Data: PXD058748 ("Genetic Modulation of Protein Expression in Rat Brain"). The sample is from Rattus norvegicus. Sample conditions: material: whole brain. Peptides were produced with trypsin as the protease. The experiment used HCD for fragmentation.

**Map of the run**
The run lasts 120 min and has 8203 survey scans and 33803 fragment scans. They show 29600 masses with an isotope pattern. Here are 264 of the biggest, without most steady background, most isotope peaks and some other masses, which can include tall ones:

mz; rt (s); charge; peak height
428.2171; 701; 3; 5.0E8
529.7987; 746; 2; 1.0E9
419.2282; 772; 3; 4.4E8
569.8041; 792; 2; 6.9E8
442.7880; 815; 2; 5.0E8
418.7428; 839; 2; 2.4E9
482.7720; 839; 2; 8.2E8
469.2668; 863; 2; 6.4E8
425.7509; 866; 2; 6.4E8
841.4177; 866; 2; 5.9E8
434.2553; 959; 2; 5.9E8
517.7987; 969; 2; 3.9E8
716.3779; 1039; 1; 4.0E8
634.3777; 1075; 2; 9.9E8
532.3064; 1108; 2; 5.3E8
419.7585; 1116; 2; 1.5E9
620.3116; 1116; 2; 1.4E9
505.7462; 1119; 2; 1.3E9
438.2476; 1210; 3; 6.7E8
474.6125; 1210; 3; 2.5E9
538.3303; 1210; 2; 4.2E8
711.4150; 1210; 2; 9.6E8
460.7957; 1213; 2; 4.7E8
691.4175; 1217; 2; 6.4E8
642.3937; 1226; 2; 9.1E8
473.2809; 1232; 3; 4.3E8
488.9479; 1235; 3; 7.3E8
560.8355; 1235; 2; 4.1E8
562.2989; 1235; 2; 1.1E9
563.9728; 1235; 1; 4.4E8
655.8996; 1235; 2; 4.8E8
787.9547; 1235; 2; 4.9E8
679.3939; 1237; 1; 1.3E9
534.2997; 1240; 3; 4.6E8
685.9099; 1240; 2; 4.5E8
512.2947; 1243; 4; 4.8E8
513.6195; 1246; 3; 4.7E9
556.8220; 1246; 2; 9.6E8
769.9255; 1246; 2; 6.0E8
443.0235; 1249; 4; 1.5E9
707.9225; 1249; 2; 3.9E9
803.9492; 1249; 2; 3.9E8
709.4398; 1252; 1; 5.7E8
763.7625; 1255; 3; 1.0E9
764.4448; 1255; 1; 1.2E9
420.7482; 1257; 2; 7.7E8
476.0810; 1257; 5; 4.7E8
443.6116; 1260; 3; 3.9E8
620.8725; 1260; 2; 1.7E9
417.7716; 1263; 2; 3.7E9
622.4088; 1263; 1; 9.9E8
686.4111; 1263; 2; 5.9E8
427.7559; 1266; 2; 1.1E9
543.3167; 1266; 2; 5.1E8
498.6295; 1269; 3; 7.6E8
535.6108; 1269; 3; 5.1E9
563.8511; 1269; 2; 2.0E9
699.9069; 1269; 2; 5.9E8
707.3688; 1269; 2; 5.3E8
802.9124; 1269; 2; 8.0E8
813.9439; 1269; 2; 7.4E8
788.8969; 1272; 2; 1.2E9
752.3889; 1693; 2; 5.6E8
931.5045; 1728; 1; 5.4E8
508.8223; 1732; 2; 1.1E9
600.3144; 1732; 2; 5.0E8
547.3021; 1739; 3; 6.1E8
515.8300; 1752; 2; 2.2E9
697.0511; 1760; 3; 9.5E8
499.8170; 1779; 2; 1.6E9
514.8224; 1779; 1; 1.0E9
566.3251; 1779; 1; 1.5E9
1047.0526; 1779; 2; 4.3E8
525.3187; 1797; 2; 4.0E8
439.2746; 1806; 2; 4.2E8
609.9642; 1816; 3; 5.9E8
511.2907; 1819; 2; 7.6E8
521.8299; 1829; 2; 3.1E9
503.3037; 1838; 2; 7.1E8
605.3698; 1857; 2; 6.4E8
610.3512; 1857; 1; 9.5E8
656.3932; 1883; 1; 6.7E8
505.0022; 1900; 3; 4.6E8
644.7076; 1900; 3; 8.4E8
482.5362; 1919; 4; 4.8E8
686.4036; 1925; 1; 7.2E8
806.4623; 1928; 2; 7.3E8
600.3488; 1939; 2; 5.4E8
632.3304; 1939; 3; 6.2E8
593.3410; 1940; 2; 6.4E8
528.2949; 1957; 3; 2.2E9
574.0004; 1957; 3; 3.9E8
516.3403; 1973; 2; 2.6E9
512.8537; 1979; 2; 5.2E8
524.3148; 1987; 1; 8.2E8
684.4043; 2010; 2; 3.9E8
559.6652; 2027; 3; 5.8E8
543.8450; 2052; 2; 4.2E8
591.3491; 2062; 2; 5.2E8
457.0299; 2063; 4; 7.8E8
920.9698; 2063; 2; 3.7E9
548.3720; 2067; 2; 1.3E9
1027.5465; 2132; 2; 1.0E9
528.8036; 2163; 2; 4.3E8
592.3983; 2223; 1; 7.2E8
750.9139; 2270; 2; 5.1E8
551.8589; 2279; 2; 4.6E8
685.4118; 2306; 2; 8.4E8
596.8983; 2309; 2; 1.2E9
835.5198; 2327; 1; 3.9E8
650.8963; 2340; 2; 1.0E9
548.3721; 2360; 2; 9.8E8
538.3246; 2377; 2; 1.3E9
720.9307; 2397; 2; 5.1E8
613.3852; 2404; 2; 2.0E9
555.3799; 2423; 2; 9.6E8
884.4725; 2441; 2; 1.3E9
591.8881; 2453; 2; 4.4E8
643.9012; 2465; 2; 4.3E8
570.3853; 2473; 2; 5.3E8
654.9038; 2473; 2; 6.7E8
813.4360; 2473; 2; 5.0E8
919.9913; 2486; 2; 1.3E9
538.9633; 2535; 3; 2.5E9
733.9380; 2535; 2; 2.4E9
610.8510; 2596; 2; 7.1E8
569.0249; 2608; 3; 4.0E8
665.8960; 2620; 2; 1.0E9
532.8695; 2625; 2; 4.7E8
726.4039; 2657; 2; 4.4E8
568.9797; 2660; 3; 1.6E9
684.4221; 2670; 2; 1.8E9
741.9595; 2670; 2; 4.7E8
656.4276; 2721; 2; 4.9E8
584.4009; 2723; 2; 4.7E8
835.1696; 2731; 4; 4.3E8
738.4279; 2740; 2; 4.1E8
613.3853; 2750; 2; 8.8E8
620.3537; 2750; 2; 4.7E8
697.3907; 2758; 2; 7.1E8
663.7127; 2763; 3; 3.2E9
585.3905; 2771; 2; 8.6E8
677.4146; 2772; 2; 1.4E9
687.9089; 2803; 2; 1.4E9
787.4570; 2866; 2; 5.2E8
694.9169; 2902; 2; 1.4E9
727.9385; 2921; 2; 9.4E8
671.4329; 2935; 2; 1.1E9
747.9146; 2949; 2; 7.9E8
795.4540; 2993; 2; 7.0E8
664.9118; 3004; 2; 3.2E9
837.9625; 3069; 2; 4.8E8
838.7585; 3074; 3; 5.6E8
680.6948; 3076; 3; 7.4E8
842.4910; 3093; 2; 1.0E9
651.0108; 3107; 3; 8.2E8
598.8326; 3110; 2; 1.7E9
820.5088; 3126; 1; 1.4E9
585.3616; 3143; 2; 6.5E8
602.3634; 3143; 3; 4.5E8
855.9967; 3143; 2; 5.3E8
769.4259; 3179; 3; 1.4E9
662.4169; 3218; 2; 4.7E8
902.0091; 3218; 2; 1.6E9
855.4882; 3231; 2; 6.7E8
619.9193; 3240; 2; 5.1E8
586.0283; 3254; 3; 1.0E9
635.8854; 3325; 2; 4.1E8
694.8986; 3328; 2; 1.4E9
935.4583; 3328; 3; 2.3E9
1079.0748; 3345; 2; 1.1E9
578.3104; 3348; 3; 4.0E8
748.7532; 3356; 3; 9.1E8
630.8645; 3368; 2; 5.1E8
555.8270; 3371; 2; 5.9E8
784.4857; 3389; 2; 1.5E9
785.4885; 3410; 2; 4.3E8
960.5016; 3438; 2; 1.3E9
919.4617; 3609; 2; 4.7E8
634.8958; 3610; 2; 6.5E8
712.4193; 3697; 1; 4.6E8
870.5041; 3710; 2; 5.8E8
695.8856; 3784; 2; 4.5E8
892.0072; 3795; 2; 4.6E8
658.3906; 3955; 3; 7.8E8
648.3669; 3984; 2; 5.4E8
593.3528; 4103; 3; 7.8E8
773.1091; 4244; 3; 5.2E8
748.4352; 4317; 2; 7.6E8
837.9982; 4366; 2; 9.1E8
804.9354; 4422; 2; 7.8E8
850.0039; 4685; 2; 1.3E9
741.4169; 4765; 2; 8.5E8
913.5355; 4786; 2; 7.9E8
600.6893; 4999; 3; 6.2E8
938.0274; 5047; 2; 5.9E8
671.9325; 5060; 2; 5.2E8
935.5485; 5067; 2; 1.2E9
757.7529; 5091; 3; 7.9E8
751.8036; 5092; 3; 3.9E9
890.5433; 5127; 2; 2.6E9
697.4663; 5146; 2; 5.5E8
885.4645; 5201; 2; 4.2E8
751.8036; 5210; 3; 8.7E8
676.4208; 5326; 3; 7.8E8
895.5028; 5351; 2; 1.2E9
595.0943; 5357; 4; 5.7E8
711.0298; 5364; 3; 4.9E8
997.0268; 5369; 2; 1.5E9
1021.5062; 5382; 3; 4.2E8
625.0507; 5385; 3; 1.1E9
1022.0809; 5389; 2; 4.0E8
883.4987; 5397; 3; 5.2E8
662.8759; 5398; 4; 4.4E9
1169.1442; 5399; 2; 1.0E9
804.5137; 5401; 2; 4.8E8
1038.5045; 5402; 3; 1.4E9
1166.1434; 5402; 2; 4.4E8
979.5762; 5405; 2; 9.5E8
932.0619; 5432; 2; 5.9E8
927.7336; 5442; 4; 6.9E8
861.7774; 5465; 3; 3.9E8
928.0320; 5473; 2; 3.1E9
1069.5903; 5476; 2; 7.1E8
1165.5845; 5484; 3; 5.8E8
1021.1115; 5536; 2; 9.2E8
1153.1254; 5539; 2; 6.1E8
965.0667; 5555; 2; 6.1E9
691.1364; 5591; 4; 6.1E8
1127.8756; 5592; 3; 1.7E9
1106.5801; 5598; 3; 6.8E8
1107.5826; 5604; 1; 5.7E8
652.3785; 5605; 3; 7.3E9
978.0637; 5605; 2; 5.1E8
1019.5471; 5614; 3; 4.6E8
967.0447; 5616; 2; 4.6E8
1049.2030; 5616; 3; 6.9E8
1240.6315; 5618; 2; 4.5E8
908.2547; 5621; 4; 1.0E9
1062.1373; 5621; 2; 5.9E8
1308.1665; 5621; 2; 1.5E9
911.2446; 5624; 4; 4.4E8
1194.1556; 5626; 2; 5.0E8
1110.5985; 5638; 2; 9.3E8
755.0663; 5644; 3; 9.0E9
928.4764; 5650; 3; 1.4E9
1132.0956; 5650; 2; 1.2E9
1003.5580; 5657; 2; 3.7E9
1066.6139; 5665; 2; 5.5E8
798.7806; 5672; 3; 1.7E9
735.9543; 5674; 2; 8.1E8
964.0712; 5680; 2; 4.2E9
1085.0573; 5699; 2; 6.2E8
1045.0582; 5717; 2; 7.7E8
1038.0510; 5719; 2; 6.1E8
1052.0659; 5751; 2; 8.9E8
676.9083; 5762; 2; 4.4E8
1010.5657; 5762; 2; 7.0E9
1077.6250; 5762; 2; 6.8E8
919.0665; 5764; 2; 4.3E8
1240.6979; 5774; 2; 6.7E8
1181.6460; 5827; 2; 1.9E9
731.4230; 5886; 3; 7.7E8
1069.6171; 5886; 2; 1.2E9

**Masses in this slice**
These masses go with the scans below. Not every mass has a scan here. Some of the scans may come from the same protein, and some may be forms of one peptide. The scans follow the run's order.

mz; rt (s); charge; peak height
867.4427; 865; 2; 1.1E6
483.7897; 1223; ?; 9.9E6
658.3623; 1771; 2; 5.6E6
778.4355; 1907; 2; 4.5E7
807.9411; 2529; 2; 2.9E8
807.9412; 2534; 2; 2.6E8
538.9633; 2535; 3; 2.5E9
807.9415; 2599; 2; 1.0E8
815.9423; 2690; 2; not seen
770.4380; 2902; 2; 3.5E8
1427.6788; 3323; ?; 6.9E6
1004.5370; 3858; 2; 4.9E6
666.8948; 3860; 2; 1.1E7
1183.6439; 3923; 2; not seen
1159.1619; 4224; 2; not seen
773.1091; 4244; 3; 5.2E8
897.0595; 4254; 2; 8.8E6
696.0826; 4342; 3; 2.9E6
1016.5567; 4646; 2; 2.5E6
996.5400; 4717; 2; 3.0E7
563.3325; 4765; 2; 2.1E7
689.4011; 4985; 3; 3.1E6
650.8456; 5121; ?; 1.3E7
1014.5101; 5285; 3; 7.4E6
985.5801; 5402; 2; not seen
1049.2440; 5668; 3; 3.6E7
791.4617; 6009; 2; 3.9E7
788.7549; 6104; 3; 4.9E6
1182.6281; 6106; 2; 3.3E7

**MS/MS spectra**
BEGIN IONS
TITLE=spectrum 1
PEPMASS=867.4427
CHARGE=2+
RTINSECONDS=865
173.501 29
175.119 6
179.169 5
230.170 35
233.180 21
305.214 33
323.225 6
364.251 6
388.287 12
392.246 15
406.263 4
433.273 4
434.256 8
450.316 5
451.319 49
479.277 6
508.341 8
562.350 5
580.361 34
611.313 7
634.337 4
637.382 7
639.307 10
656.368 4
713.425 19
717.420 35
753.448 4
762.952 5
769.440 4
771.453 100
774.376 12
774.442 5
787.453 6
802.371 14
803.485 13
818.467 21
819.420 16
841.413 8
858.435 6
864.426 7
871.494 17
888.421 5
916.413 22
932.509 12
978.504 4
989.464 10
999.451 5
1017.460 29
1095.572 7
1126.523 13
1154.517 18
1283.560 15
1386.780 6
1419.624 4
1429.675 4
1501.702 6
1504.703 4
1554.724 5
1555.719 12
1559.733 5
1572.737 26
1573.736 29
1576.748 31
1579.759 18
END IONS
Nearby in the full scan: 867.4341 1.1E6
First choice: [+304.2071]-SSC[+57.0215]YNTHEK[+304.2071], probability 99%
From: Glutamate receptor ionotropic, NMDA 2B (Grin2b, Q00960)
Ion assignments:
mz,ion
305.214,intact tag
364.251,a1
392.246,b1
451.319,y1
479.277,b2
562.350,y2-18
580.361,y2
611.313,a3
639.307,b3
717.420,y3
774.376,a4
802.371,b4
818.467,y4
858.435,prec-18(2+)
888.421,a5
916.413,b5
932.509,y5
989.464,a6
999.451,b6-18
1017.460,b6
1095.572,y6
1126.523,a7
1154.517,b7
1283.560,b8

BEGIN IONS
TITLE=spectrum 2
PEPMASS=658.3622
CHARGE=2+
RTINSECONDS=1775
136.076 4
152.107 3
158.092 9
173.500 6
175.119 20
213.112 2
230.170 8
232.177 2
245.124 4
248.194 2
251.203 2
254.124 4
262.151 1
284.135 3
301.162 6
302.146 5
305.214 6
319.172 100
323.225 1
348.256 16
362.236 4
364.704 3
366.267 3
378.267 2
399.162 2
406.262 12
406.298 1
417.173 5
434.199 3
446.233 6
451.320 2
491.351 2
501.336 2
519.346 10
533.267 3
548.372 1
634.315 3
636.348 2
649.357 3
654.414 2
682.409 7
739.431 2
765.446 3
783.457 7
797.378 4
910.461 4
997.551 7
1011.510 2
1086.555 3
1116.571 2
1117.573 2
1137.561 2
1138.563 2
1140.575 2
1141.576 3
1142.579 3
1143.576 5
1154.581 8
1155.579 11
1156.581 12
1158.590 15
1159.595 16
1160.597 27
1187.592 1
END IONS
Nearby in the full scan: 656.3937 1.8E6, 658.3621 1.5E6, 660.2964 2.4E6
First choice: [+304.2071]-TIYTVDGSR, probability 99%
From: Serine/threonine-protein kinase DCLK2 (Dclk2, Q5MPA9)
Ion assignments:
mz,ion
136.076,immonium Y
158.092,y1-17
175.119,y1
245.124,y2-17
262.151,y2
301.162,y3-18
302.146,y3-17
305.214,intact tag
319.172,y3
378.267,a1
406.262,b1
417.173,y4-17
434.199,y4
491.351,a2
501.336,b2-18
519.346,b2
533.267,y5
634.315,y6
649.357,prec-18(2+)
654.414,a3
682.409,b3
765.446,b4-18
783.457,b4
797.378,y7
910.461,y8
997.551,b6

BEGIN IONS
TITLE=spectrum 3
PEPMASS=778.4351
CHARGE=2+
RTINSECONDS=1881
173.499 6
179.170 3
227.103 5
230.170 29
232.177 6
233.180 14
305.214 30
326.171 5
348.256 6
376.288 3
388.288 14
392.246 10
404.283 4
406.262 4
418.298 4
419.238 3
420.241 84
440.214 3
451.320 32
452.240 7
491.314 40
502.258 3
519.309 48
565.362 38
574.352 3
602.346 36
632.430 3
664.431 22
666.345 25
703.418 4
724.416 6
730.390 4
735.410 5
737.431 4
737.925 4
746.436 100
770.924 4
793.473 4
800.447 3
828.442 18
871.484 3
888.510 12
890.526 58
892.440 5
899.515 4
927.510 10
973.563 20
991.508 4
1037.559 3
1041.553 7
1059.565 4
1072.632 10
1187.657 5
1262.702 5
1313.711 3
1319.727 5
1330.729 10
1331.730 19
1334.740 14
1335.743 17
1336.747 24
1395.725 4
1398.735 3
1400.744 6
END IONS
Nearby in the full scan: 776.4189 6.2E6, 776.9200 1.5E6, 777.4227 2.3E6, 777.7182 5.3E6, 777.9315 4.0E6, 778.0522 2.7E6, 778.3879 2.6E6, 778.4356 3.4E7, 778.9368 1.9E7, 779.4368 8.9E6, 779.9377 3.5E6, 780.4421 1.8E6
First choice: [+304.2071]-DVM[+15.9949]PEVNK[+304.2071], probability 99%
From: Glucose-6-phosphate isomerase (Gpi, Q6P6V0)
Ion assignments:
mz,ion
227.103,internal PE
305.214,intact tag
326.171,internal PEV
392.246,a1
420.241,b1
440.214,internal PEVN
451.320,y1
491.314,a2
519.309,b2
565.362,y2
602.346,b3-64
664.431,y3
666.345,b3
746.436,prec-64(2+)
793.473,y4
828.442,b5-64
890.526,y5
892.440,b5
927.510,b6-64
973.563,y6-64
991.508,b6
1037.559,y6
1041.553,b7-64
1072.632,y7-64

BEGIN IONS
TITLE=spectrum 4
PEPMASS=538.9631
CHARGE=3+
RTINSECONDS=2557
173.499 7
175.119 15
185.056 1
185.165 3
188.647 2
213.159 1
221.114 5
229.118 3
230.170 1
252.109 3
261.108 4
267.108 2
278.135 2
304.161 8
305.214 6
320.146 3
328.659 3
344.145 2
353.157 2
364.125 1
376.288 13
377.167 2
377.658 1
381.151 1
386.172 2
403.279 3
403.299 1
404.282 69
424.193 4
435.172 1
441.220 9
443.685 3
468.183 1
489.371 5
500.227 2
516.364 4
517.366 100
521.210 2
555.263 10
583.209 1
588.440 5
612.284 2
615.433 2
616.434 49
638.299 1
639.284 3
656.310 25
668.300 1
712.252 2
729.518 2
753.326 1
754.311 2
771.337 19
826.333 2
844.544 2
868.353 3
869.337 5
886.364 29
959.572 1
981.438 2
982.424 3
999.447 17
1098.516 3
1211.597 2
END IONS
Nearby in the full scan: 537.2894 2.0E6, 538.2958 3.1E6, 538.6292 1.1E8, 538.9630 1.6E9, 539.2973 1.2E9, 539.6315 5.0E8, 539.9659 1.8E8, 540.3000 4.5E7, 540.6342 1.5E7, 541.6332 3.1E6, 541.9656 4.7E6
First choice: [+304.2071]-VLVLDDTNHER, probability 99%
From: 2',3'-cyclic-nucleotide 3'-phosphodiesterase (Cnp, P13233)
Ion assignments:
mz,ion
175.119,y1
185.165,internal LV-28
213.159,internal LV
221.114,y3(2+)
229.118,internal LD
252.109,internal NH
267.108,internal HE
278.135,y4(2+)
304.161,y2
305.214,intact tag
320.146,y5-17(2+)
328.659,y5(2+)
344.145,internal LDD
353.157,internal TNH
376.288,a1
377.167,y6-18(2+)
377.658,y6-17(2+)
381.151,internal NHE
386.172,y6(2+)
404.282,b1
424.193,y3-17
435.172,y7-17(2+)
441.220,y3
443.685,y7(2+)
468.183,internal DTNH
489.371,a2
500.227,y8(2+)
517.366,b2
555.263,y4
588.440,a3
616.434,b3
638.299,y5-18
639.284,y5-17
656.310,y5
729.518,b4
753.326,y6-18
754.311,y6-17
771.337,y6
844.544,b5
868.353,y7-18
869.337,y7-17
886.364,y7
959.572,b6
981.438,y8-18
982.424,y8-17
999.447,y8
1098.516,y9
1211.597,y10

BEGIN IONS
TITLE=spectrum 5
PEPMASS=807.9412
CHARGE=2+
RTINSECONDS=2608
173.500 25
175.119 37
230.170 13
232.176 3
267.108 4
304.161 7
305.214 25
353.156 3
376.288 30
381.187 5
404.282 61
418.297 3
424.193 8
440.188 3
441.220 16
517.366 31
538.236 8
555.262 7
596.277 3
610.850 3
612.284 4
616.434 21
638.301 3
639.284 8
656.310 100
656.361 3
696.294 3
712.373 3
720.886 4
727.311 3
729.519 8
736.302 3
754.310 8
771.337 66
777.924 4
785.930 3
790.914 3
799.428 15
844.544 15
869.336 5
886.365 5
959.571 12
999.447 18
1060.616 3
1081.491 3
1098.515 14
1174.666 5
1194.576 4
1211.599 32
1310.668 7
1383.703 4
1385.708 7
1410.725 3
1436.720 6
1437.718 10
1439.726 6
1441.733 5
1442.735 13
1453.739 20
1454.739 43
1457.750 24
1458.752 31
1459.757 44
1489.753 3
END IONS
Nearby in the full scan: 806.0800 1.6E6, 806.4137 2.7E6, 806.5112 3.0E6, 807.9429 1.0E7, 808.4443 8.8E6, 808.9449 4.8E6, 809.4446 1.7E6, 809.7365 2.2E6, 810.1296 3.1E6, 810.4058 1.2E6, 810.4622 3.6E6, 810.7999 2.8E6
Same neutral mass as scan 4, in a different charge state. Shared peaks include that scan's y3, y4, y5, y6, y7, y8, y9 and y10.
First choice: [+304.2071]-VLVLDDTNHER, probability 99%
From: 2',3'-cyclic-nucleotide 3'-phosphodiesterase (Cnp, P13233)
Ion assignments:
mz,ion
175.119,y1
267.108,internal HE
304.161,y2
305.214,intact tag
353.156,internal TNH
376.288,a1
404.282,b1
424.193,y3-17
441.220,y3
517.366,b2
538.236,y4-17
555.262,y4
616.434,b3
638.301,y5-18
639.284,y5-17
656.310,y5
656.361,b9(2+)
712.373,b10-17(2+)
720.886,b10(2+)
729.519,b4
754.310,y6-17
771.337,y6
799.428,prec-17(2+)
844.544,b5
869.336,y7-17
886.365,y7
959.571,b6
999.447,y8
1060.616,b7
1081.491,y9-17
1098.515,y9
1174.666,b8
1194.576,y10-17
1211.599,y10

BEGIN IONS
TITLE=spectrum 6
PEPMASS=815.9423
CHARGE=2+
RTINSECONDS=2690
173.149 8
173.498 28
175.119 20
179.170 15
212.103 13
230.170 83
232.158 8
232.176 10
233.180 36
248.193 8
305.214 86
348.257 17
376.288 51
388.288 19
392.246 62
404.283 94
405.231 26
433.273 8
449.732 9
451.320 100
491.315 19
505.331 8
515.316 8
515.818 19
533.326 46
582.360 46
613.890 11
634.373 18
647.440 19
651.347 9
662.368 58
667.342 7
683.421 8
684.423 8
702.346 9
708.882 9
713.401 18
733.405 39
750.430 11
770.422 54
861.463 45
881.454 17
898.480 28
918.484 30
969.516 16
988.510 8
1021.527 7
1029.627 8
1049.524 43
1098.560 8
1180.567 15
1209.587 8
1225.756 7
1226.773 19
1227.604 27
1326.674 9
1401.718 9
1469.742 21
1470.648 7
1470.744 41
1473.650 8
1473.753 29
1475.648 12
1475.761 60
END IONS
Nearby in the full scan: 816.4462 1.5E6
First choice: [+304.2071]-VEEAQGMMK[+304.2071], probability 99%
From: Luc7-like protein (Luc7l3, D3ZFB2)
Ion assignments:
mz,ion
305.214,intact tag
376.288,a1
404.283,b1
451.320,y1
505.331,a2
515.316,b2-18
533.326,b2
582.360,y2
634.373,a3
662.368,b3
713.401,y3
733.405,b4
770.422,y4
861.463,b5
881.454,y5-17
898.480,y5
918.484,b6
969.516,y6
1021.527,a7
1049.524,b7
1098.560,y7
1180.567,b8
1209.587,y8-18
1227.604,y8

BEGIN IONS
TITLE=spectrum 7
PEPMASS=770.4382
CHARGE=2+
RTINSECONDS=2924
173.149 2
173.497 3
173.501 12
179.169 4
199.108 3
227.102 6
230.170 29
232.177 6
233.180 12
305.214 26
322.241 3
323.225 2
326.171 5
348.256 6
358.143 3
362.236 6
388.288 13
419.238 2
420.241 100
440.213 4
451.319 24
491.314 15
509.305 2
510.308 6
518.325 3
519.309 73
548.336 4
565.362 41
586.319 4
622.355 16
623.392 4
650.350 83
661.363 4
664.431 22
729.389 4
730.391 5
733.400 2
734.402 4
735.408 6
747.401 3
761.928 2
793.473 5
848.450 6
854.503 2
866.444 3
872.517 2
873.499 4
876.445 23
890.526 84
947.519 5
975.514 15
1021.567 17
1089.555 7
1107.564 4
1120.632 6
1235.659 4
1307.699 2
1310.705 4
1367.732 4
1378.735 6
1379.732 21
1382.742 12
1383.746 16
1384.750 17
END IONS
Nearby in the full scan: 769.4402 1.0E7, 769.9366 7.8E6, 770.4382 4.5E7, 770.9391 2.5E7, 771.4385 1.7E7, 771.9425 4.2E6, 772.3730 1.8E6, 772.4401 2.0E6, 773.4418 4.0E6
Compared with scan 3, this peptide measures about 15.99 Da lighter. Recurring here: scan 3's b1, b2, y1, y2, y3, y4 and y5. Shifted by that mass: that scan's b3 to 650.350, b5 to 876.445, b6 to 975.514, y6 to 1021.567.
First choice: [+304.2071]-DVMPEVNK[+304.2071], probability 99%
From: Glucose-6-phosphate isomerase (Gpi, Q6P6V0)
Ion assignments:
mz,ion
199.108,internal PE-28
227.102,internal PE
305.214,intact tag
326.171,internal PEV
358.143,internal MPE
420.241,b1
440.213,internal PEVN
451.319,y1
491.314,a2
519.309,b2
548.336,y2-17
565.362,y2
622.355,a3
650.350,b3
664.431,y3
729.389,b4-18
747.401,b4
761.928,prec-17(2+)
793.473,y4
848.450,a5
872.517,y5-18
873.499,y5-17
876.445,b5
890.526,y5
947.519,a6
975.514,b6
1021.567,y6
1089.555,b7
1120.632,y7

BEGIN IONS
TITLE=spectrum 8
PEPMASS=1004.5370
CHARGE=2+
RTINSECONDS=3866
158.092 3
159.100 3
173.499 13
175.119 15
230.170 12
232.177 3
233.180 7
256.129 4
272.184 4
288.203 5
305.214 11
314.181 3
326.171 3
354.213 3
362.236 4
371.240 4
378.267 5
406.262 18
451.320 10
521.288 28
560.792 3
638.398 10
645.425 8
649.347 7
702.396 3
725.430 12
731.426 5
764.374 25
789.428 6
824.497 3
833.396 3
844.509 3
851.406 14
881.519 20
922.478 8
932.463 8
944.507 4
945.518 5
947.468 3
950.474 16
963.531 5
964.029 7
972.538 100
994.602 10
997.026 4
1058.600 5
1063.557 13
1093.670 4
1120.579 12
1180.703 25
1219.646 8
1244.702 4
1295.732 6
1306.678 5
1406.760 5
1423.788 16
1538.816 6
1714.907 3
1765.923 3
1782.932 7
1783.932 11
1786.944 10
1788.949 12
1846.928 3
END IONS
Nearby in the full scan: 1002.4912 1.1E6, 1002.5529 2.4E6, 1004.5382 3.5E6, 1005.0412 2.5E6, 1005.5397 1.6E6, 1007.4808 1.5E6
First choice: [+304.2071]-TDQDSVIGVSPAVM[+15.9949]IR, probability 99%
From: MAP kinase-activating death domain protein (Madd, O08873)
Ion assignments:
mz,ion
158.092,y1-17
175.119,y1
256.129,internal SPA
288.203,y2
305.214,intact tag
371.240,y3-64
378.267,a1
406.262,b1
521.288,b2
638.398,y6-64
649.347,b3
702.396,y6
725.430,y7-64
764.374,b4
789.428,y7
824.497,y8-64
833.396,b5-18
851.406,b5
881.519,y9-64
922.478,a6
932.463,b6-18
945.518,y9
950.474,b6
972.538,prec-64(2+)
994.602,y10-64
1058.600,y10
1063.557,b7
1093.670,y11-64
1120.579,b8
1180.703,y12-64
1219.646,b9
1244.702,y12
1295.732,y13-64
1306.678,b10
1423.788,y14-64
1538.816,y15-64

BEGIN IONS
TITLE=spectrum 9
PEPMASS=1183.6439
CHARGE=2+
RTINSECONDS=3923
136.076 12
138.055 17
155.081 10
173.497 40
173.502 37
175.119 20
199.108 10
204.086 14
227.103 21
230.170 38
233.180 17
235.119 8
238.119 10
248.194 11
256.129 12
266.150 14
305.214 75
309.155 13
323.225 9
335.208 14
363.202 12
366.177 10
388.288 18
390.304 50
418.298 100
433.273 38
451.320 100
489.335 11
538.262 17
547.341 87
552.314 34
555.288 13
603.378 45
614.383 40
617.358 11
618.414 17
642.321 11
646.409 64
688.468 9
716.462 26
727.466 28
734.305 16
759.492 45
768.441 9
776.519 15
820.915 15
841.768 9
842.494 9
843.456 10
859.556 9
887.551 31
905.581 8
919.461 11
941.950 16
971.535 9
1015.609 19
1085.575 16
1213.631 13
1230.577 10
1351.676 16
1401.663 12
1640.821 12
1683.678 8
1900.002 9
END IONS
First choice: [+304.2071]-IEVLQQHENEDIYK[+304.2071], probability 99%
From: Importin subunit alpha (Kpna3, Q56R18)
Ion assignments:
mz,ion
136.076,immonium Y
305.214,intact tag
390.304,a1
418.298,b1
451.320,y1
547.341,b2
614.383,y2
618.414,a3
646.409,b3
727.466,y3
759.492,b4
842.494,y4
859.556,a5
887.551,b5
971.535,y5
1015.609,b6
1085.575,y6
1351.676,y8

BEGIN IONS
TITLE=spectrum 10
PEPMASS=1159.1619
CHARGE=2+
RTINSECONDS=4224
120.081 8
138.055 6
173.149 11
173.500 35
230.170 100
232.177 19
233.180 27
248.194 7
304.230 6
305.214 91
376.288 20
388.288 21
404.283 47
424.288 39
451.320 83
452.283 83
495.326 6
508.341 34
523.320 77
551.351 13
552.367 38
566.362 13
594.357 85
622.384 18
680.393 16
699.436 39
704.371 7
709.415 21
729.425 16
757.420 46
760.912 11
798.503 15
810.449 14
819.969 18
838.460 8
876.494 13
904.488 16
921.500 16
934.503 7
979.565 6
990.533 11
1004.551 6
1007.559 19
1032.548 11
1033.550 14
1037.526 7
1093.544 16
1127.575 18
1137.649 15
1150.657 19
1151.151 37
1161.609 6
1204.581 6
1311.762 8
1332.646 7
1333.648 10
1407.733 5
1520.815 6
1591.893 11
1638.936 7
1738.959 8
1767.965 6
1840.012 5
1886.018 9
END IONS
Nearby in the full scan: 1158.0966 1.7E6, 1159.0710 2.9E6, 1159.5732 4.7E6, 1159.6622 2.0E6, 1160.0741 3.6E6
First choice: [+304.2071]-VFEGNRPTNSIVFTK[+304.2071], probability 99%
From: Glucose-6-phosphate isomerase (Gpi, Q6P6V0)
Ion assignments:
mz,ion
120.081,immonium F
305.214,intact tag
376.288,a1
404.283,b1
451.320,y1
551.351,b2
552.367,y2
680.393,b3
699.436,y3
798.503,y4
979.565,a6
990.533,b6-17
1007.559,b6
1150.657,prec-17(2+)
1151.151,prec-17(2+) iso1
Likely interfering peptide: [+304.2071]-FAAYFQQGDM[+15.9949]ESNGK[+304.2071] (2+), giving y2 508.341, b2 523.320, b3 594.357, y3 622.384, y4 709.415, b4 757.420, y5 838.460, b5 904.488, b6 1032.548, b9 1332.646

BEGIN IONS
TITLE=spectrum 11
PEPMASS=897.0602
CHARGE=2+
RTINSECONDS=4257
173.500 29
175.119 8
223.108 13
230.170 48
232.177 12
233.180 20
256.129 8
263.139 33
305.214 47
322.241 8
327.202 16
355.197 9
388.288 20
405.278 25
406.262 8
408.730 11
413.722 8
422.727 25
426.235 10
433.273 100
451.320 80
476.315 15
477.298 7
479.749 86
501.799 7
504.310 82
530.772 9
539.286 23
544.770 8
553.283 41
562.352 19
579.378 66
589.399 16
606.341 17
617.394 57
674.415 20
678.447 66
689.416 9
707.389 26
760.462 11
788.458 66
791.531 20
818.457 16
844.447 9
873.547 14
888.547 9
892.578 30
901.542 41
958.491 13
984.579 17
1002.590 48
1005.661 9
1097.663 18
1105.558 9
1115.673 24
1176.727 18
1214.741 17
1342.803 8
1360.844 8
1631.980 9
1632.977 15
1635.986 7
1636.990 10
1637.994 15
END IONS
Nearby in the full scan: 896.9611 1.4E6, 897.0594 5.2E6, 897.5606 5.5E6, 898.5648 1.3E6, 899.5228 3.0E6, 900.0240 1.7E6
First choice: [+304.2071]-AQLGVVVSGVGAK[+304.2071], probability 55%; or [+304.2071]-QALGVVVSGVGAK[+304.2071], probability 15%; or another sequence or form, probability 30%
From: Transmembrane protein 132A (Tmem132a, Q80WF4), if the peptide is right
Ion assignments, taking the likeliest candidate:
mz,ion
305.214,intact tag
451.320,y1
476.315,a2
504.310,b2
562.352,y3-17
579.378,y3
589.399,a3
617.394,b3
674.415,b4
678.447,y4
888.547,prec-17(2+)
1097.663,b9-18
1115.673,b9
1176.727,y10
1214.741,b10
1342.803,b12

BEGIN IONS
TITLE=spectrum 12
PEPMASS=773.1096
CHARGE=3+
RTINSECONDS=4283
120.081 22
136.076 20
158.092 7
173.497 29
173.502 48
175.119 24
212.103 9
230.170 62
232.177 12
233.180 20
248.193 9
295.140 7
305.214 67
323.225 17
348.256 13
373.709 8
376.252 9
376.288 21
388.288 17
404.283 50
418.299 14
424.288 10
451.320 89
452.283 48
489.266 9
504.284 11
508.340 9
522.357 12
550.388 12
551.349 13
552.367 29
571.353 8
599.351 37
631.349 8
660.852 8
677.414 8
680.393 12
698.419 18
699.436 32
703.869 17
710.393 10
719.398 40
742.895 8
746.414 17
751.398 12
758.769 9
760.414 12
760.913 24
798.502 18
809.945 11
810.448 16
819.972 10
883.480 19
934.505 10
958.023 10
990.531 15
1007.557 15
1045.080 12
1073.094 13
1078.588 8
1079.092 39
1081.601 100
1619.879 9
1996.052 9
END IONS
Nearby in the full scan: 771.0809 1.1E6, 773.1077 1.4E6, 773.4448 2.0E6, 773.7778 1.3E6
Same neutral mass as scan 10, at another charge. Recurring here: scan 10's b1, b2, b3, b6, y1, y2, y3 and y4.
First choice: [+304.2071]-VFEGNRPTNSIVFTK[+304.2071], probability 99%
From: Glucose-6-phosphate isomerase (Gpi, Q6P6V0)
Ion assignments:
mz,ion
120.081,immonium F
305.214,intact tag
376.288,a1
404.283,b1
451.320,y1
504.284,b6(2+)
551.349,b2
552.367,y2
680.393,b3
699.436,y3
703.869,b10(2+)
719.398,b4-18
760.414,b11(2+)
798.502,y4
809.945,b12(2+)
810.448,b12(2+) iso1
883.480,b13(2+)
990.531,b6-17
1007.557,b6

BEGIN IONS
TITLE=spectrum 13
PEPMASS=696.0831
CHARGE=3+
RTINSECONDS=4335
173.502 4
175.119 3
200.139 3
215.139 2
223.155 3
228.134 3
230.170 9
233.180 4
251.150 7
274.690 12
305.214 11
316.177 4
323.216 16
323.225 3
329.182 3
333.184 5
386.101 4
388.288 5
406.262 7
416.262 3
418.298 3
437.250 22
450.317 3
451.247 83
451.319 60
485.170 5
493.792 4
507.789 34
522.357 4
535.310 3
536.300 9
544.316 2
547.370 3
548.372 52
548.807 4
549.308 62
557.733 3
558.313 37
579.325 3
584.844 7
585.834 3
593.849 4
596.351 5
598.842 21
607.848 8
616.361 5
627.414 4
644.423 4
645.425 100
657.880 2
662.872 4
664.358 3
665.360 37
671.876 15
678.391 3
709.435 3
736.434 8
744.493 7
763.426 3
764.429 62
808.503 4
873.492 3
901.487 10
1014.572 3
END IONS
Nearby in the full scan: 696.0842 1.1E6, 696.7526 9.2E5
First choice: [+304.2071]-TMQVHLTVQVPPK[+304.2071], probability 99%
From: Neuronal growth regulator 1 (Negr1, Q9Z0J8)
Ion assignments:
mz,ion
200.139,internal QV-28
215.139,internal LT
223.155,internal HL-28
228.134,internal QV
251.150,internal HL
274.690,y2(2+)
305.214,intact tag
323.216,y3(2+)
329.182,internal TVQ
406.262,b1
451.247,b5(2+)
451.319,y1
507.789,b6(2+)
548.372,y2
549.308,b7-18(2+)
558.313,b7(2+)
598.842,b8-18(2+)
607.848,b8(2+)
627.414,y3-18
645.425,y3
662.872,b9-18(2+)
665.360,b3
671.876,b9(2+)
736.434,a4
744.493,y4
764.429,b4
873.492,a5
901.487,b5
1014.572,b6

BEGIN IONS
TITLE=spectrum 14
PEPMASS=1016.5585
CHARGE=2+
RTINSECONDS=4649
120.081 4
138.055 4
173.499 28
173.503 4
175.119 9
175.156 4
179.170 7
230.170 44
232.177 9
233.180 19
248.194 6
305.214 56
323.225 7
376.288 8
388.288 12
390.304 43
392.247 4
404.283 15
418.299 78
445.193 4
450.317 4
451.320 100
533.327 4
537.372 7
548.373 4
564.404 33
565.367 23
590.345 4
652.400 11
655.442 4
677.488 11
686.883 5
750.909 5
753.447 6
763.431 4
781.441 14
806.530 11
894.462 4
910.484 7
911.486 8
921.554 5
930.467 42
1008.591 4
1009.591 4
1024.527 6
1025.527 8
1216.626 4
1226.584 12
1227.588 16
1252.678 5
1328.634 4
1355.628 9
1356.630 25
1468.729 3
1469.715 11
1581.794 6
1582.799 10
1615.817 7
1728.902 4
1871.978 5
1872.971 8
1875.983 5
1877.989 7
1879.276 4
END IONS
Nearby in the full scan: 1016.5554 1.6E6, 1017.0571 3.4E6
First choice: [+304.2071]-IFSEENSDEIIK[+304.2071], probability 99%
From: Anaphase-promoting complex subunit 4 (Anapc4, A0ABK0LM14)
Ion assignments:
mz,ion
120.081,immonium F
305.214,intact tag
390.304,a1
418.299,b1
445.193,internal SDEI
451.320,y1
537.372,a2
564.404,y2
565.367,b2
652.400,b3
677.488,y3
753.447,a4
763.431,b4-18
781.441,b4
806.530,y4
910.484,b5
921.554,y5
1008.591,y6
1009.591,y6 iso1
1024.527,b6
1226.584,b8
1227.588,b8 iso1
1355.628,b9
1581.794,b11
1582.799,b11 iso1

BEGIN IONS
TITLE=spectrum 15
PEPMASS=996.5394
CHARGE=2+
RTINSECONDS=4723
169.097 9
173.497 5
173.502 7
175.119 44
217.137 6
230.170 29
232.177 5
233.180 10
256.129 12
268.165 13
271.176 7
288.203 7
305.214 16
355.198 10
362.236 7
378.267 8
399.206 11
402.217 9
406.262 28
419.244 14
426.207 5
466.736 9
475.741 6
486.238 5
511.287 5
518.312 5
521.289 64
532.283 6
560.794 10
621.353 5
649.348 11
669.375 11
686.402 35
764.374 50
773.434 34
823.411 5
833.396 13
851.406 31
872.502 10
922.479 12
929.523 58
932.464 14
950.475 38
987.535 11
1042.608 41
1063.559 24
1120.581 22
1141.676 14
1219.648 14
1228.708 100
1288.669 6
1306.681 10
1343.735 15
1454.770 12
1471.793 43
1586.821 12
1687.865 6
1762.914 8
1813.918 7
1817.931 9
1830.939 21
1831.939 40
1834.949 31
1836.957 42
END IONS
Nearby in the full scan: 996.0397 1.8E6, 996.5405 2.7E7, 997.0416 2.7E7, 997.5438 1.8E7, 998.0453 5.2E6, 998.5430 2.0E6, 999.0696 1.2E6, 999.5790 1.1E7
Relative to scan 8, the neutral mass is about 16.00 Da lighter. Recurring here: that scan's b5, b6, b7, b8, b9, b10, y1 and y2. Shifted by that mass: scan 8's y6 to 686.402, y7 to 773.434, y9 to 929.523, y10 to 1042.608, y12 to 1228.708.
First choice: [+304.2071]-TDQDSVIGVSPAVMIR, probability 99%
From: MAP kinase-activating death domain protein (Madd, O08873)
Ion assignments:
mz,ion
169.097,internal PA
175.119,y1
256.129,internal SPA
268.165,internal PAV
271.176,y2-17
288.203,y2
305.214,intact tag
355.198,internal VSPA
378.267,a1
399.206,internal PAVM
402.217,y3-17
406.262,b1
419.244,y3
518.312,y4
521.289,b2
621.353,a3
649.348,b3
669.375,y6-17
686.402,y6
764.374,b4
773.434,y7
823.411,a5
833.396,b5-18
851.406,b5
872.502,y8
922.479,a6
929.523,y9
932.464,b6-18
950.475,b6
987.535,prec-18(2+)
1042.608,y10
1063.559,b7
1120.581,b8
1141.676,y11
1219.648,b9
1228.708,y12
1288.669,b10-18
1306.681,b10
1343.735,y13
1454.770,y14-17
1471.793,y14
1586.821,y15
1687.865,b14-17

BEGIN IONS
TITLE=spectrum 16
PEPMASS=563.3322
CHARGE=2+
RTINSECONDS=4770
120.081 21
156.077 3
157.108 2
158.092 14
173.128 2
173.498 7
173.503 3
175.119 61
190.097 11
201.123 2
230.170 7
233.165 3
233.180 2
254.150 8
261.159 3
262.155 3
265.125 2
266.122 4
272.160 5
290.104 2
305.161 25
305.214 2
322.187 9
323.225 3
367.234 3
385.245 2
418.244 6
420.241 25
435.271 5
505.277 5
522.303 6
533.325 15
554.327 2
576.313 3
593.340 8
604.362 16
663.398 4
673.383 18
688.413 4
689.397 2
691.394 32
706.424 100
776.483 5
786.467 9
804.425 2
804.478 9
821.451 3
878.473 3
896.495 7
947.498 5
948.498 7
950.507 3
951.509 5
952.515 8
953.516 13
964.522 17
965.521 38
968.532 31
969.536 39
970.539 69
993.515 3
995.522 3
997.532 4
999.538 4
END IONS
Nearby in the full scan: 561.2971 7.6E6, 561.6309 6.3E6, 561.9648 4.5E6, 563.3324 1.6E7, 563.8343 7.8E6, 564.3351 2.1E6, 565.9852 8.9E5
First choice: [+304.2071]-DIASLFR, probability 99%
From: Phosphoinositide 3-kinase regulatory subunit 4 (Pik3r4, P0C0R5)
Ion assignments:
mz,ion
120.081,immonium F
157.108,y1-18
158.092,y1-17
173.128,internal SL-28
175.119,y1
201.123,internal SL
233.165,internal LF-28
254.150,internal IAS-18
261.159,internal LF
272.160,internal IAS
305.161,y2-17
305.214,intact tag
322.187,y2
385.245,internal IASL
418.244,y3-17
420.241,b1
435.271,y3
505.277,y4-17
522.303,y4
533.325,b2
554.327,prec-18(2+)
576.313,y5-17
593.340,y5
604.362,b3
663.398,a4
673.383,b4-18
688.413,y6-18
689.397,y6-17
691.394,b4
706.424,y6
776.483,a5
786.467,b5-18
804.478,b5

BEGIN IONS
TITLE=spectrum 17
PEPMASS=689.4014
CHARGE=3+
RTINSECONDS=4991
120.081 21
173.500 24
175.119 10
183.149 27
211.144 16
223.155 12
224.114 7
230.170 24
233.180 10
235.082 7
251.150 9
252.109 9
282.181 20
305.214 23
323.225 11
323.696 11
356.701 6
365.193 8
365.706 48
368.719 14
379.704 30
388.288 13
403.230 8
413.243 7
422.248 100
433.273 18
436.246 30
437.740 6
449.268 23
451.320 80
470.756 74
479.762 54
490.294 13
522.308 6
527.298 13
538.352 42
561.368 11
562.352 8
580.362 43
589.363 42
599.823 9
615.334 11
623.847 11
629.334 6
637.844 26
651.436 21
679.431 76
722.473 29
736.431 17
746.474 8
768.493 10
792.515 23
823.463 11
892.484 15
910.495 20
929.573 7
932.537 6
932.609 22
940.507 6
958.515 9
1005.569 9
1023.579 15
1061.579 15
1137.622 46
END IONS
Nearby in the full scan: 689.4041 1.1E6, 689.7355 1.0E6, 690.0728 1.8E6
First choice: [+304.2071]-QGVFSSLNHIVEK[+304.2071], probability 99%
From: Integrator complex subunit 3 (Ints3, D3ZUT9)
Ion assignments:
mz,ion
120.081,immonium F
305.214,intact tag
365.193,internal LNH
433.273,b1
451.320,y1
490.294,b2
522.308,y6(2+)
561.368,a3
562.352,y2-18
580.362,y2
589.363,b3
629.334,b9-17(2+)
637.844,b9(2+)
679.431,y3
736.431,b4
792.515,y4
823.463,b5
892.484,b6-18
910.495,b6
929.573,y5
1005.569,b7-18
1023.579,b7
1137.622,b8

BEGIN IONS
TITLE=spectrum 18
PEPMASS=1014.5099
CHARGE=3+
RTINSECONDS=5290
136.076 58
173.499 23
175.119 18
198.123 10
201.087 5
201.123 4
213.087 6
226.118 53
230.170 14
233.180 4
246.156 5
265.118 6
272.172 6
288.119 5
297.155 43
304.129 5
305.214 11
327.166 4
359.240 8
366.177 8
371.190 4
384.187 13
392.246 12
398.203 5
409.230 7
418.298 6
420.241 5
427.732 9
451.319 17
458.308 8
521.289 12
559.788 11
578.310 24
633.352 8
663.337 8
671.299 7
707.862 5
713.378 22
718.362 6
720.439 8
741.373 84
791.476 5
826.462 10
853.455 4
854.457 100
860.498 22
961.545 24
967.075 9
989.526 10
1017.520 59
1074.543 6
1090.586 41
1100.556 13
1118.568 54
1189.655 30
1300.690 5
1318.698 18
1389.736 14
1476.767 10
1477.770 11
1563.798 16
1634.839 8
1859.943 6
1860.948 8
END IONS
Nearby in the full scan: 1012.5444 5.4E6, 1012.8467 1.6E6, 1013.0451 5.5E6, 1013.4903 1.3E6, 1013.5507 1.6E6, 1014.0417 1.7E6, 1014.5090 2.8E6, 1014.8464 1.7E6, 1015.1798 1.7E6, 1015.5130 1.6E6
First choice: [+304.2071]-SEGYLYTPQASSAEVEM[+15.9949]SAYVVLAR, probability 99%
From: Alpha-1-inhibitor 3 (A1i3, P14046) (or a close relative)
Ion assignments:
mz,ion
136.076,immonium Y
175.119,y1
198.123,internal PQ-28
201.087,internal AE
226.118,internal PQ
246.156,y2
265.118,internal YT
288.119,internal SAE
297.155,internal PQA
305.214,intact tag
327.166,internal TPQ
359.240,y3
384.187,internal PQAS
392.246,b1
398.203,internal TPQA
458.308,y4
521.289,b2
578.310,b3
713.378,a4
718.362,y13-18(2+)
720.439,y6
741.373,b4
791.476,y7
826.462,a5
854.457,b5
860.498,y8-18
961.545,y9-64
989.526,a6
1017.520,b6
1090.586,y10-64
1100.556,b7-18
1118.568,b7
1189.655,y11-64
1318.698,y12-64
1389.736,y13-64
1476.767,y14-64
1477.770,y14-64 iso1
1563.798,y15-64
1634.839,y16-64
1859.943,y18-64
1860.948,y18-64 iso1

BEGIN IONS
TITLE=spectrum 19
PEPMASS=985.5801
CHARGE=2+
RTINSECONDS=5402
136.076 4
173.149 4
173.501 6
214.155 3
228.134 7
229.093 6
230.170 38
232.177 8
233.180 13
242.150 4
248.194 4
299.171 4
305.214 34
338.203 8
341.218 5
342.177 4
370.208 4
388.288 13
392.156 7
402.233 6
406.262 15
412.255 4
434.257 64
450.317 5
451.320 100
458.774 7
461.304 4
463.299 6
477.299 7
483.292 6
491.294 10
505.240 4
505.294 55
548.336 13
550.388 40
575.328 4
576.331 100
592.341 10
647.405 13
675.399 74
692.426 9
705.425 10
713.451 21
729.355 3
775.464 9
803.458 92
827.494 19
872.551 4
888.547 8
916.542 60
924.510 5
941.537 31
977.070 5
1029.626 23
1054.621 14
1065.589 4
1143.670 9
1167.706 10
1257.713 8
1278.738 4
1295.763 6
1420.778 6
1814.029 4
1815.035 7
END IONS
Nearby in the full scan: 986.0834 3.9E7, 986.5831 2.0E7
First choice: [+304.2071]-EAAVQLINNYVK[+304.2071], probability 99%
From: Serpin family A member 4 (Serpina4, A0ABK0LIE8)
Ion assignments:
mz,ion
136.076,immonium Y
214.155,internal QL-28
228.134,internal VQ
229.093,internal NN
242.150,internal QL
299.171,internal AVQ
305.214,intact tag
341.218,internal VQL
342.177,internal INN
370.208,internal AAVQ
392.156,internal NNY
406.262,a1
412.255,internal AVQL
434.257,b1
451.320,y1
477.299,a2
505.240,internal INNY
505.294,b2
548.336,a3
550.388,y2
576.331,b3
647.405,a4
675.399,b4
713.451,y3
775.464,a5
803.458,b5
827.494,y4
888.547,a6
916.542,b6
924.510,y5-17
941.537,y5
977.070,prec-17(2+)
1029.626,b7
1054.621,y6
1143.670,b8
1167.706,y7
1257.713,b9
1278.738,y8-17
1295.763,y8
1420.778,b10

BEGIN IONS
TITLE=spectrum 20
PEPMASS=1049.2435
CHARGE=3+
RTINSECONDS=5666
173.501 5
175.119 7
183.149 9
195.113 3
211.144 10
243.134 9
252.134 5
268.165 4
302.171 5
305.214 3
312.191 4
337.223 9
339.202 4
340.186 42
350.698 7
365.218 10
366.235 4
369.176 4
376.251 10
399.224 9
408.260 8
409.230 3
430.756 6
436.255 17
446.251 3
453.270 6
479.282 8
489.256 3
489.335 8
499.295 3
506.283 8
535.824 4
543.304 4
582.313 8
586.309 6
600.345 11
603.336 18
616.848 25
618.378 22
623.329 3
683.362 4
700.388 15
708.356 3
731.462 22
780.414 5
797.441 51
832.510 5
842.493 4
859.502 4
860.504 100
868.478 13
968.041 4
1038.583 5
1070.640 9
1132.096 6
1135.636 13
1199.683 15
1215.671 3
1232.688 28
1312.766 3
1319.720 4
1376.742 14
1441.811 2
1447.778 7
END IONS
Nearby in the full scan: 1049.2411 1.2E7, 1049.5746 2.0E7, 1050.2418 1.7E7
First choice: [+304.2071]-ALELEPLELEGSLAGSPPGLAPPPPPHR, probability 99%
From: Proline-rich protein 7 (Prr7, P0C6T3)
Ion assignments:
mz,ion
175.119,y1
183.149,internal PL-28
195.113,internal PP
211.144,internal PL
243.134,internal LE
252.134,internal PPG
268.165,internal PGL
302.171,y5(2+)
305.214,intact tag
339.202,internal PGLA
340.186,internal LEP
350.698,y6(2+)
365.218,internal PPGL
376.251,b1
399.224,y7(2+)
409.230,y3
436.255,internal PPGLA
453.270,internal LEPL
489.256,y4-17
489.335,b2
506.283,y4
582.313,internal PLELE
586.309,y5-17
603.336,y5
616.848,y12(2+)
618.378,b3
623.329,internal PPPPPH
683.362,y6-17
700.388,y6
731.462,b4
780.414,y7-17
797.441,y7
832.510,a5
842.493,b5-18
860.504,b5
868.478,y8
1038.583,y10
1070.640,b7
1135.636,y11
1199.683,b8
1215.671,y12-17
1232.688,y12
1312.766,b9
1319.720,y13
1376.742,y14
1441.811,b10
1447.778,y15

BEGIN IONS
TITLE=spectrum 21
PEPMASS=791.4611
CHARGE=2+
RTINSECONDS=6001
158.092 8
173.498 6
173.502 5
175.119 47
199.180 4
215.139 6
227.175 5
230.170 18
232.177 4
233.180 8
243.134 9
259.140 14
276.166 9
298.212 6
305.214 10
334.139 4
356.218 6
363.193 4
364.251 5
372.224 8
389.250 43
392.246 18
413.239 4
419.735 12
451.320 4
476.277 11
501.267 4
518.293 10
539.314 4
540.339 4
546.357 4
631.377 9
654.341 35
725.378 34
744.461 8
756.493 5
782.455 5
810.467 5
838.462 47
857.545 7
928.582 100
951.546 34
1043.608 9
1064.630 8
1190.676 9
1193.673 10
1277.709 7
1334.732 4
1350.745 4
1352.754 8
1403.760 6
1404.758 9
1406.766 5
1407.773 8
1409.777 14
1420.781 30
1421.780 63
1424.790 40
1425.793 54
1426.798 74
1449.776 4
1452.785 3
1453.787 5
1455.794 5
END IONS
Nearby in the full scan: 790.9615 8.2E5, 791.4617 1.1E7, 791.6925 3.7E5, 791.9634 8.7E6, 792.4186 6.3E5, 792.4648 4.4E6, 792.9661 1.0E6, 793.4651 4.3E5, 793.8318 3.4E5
First choice: [+304.2071]-SFDALLIELTR, probability 99%
From: Serine/threonine-protein kinase DCLK2 (Dclk2, Q5MPA9)
Ion assignments:
mz,ion
158.092,y1-17
175.119,y1
199.180,internal LL-28
215.139,internal LT
227.175,internal LL
243.134,internal IE
259.140,y2-17
276.166,y2
298.212,internal ALL
305.214,intact tag
334.139,internal FDA
356.218,internal LIE
364.251,a1
372.224,y3-17
389.250,y3
392.246,b1
413.239,internal DALL
501.267,y4-17
518.293,y4
539.314,b2
631.377,y5
654.341,b3
725.378,b4
744.461,y6
782.455,prec-18(2+)
810.467,a5
838.462,b5
857.545,y7
928.582,y8
951.546,b6
1043.608,y9
1064.630,b7
1190.676,y10
1193.673,b8

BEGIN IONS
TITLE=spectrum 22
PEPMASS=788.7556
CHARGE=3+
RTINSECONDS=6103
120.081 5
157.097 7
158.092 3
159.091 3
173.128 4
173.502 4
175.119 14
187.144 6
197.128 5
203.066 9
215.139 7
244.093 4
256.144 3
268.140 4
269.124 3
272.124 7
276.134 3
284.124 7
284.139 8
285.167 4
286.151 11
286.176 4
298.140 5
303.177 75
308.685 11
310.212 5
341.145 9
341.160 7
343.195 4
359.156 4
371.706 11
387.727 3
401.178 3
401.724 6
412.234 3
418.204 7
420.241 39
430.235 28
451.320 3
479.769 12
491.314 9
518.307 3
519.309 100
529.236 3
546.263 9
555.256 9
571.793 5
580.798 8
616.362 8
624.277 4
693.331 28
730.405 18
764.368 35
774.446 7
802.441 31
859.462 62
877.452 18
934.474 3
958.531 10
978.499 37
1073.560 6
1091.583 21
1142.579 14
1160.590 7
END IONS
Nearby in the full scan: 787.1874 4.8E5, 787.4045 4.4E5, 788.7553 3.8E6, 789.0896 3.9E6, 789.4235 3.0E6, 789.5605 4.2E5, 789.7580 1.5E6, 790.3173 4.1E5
First choice: [+304.2071]-DVPWGVDSLITLAFQDQR, probability 99%
From: Fascin (Fscn1, P85845)
Ion assignments:
mz,ion
120.081,immonium F
157.097,internal GV
158.092,y1-17
159.091,immonium W
175.119,y1
187.144,internal IT-28
197.128,internal VP
203.066,internal DS
215.139,internal IT
244.093,internal QD
256.144,internal PW-28
272.124,internal GVD
276.134,internal FQ
284.139,internal PW
285.167,y2-18
286.151,y2-17
286.176,internal TLA
303.177,y2
341.160,internal PWG
359.156,internal GVDS
401.178,y3-17
418.204,y3
420.241,b1
491.314,a2
519.309,b2
529.236,y4-17
546.263,y4
555.256,internal PWGVD
616.362,b3
693.331,y5
764.368,y6
774.446,a4
802.441,b4
859.462,b5
877.452,y7
958.531,b6
978.499,y8
1073.560,b7
1091.583,y9
1142.579,b8-18
1160.590,b8

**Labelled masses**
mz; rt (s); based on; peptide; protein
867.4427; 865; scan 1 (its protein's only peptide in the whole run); [+304.2071]-SSC[+57.0215]YNTHEK[+304.2071]; Grin2b (rests on one peptide)
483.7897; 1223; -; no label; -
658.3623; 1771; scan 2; [+304.2071]-TIYTVDGSR; Dclk2
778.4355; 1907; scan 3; [+304.2071]-DVM[+15.9949]PEVNK[+304.2071]; Gpi
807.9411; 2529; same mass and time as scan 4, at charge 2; [+304.2071]-VLVLDDTNHER; Cnp
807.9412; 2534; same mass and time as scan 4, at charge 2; [+304.2071]-VLVLDDTNHER; Cnp
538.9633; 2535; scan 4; [+304.2071]-VLVLDDTNHER; Cnp
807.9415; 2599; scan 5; [+304.2071]-VLVLDDTNHER; Cnp
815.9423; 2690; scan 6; [+304.2071]-VEEAQGMMK[+304.2071]; Luc7l3
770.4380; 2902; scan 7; [+304.2071]-DVMPEVNK[+304.2071]; Gpi
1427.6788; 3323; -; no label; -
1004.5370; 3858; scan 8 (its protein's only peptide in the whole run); [+304.2071]-TDQDSVIGVSPAVM[+15.9949]IR; Madd (rests on one peptide)
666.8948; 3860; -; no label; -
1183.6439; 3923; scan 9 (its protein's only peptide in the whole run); [+304.2071]-IEVLQQHENEDIYK[+304.2071]; Kpna3 (rests on one peptide)
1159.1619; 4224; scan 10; [+304.2071]-VFEGNRPTNSIVFTK[+304.2071]; Gpi
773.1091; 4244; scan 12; [+304.2071]-VFEGNRPTNSIVFTK[+304.2071]; Gpi
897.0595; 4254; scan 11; [+304.2071]-AQLGVVVSGVGAK[+304.2071] (uncertain); Tmem132a, if the peptide is right
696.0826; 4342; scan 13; [+304.2071]-TMQVHLTVQVPPK[+304.2071]; Negr1
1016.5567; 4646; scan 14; [+304.2071]-IFSEENSDEIIK[+304.2071]; Anapc4
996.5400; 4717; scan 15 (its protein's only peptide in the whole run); [+304.2071]-TDQDSVIGVSPAVMIR; Madd (rests on one peptide)
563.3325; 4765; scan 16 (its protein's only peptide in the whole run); [+304.2071]-DIASLFR; Pik3r4 (rests on one peptide)
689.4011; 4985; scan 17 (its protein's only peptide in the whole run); [+304.2071]-QGVFSSLNHIVEK[+304.2071]; Ints3 (rests on one peptide)
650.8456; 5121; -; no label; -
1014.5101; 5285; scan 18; [+304.2071]-SEGYLYTPQASSAEVEM[+15.9949]SAYVVLAR; A1i3 (or a close relative)
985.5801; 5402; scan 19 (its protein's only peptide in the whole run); [+304.2071]-EAAVQLINNYVK[+304.2071]; Serpina4 (rests on one peptide)
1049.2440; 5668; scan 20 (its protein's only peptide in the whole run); [+304.2071]-ALELEPLELEGSLAGSPPGLAPPPPPHR; Prr7 (rests on one peptide)
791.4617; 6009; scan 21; [+304.2071]-SFDALLIELTR; Dclk2
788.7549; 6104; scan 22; [+304.2071]-DVPWGVDSLITLAFQDQR; Fscn1
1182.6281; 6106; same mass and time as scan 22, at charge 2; [+304.2071]-DVPWGVDSLITLAFQDQR; Fscn1

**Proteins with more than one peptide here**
- Scans 2 and 21: 2 peptides of Serine/threonine-protein kinase DCLK2 (Dclk2, Q5MPA9). These scans cover residues 98-108 and 122-130 of its 767 residues.
- Scans 3, 7, 10 and 12: 2 peptides of Glucose-6-phosphate isomerase (Gpi, Q6P6V0). These scans cover residues 117-124 and 467-481 of its 558 residues.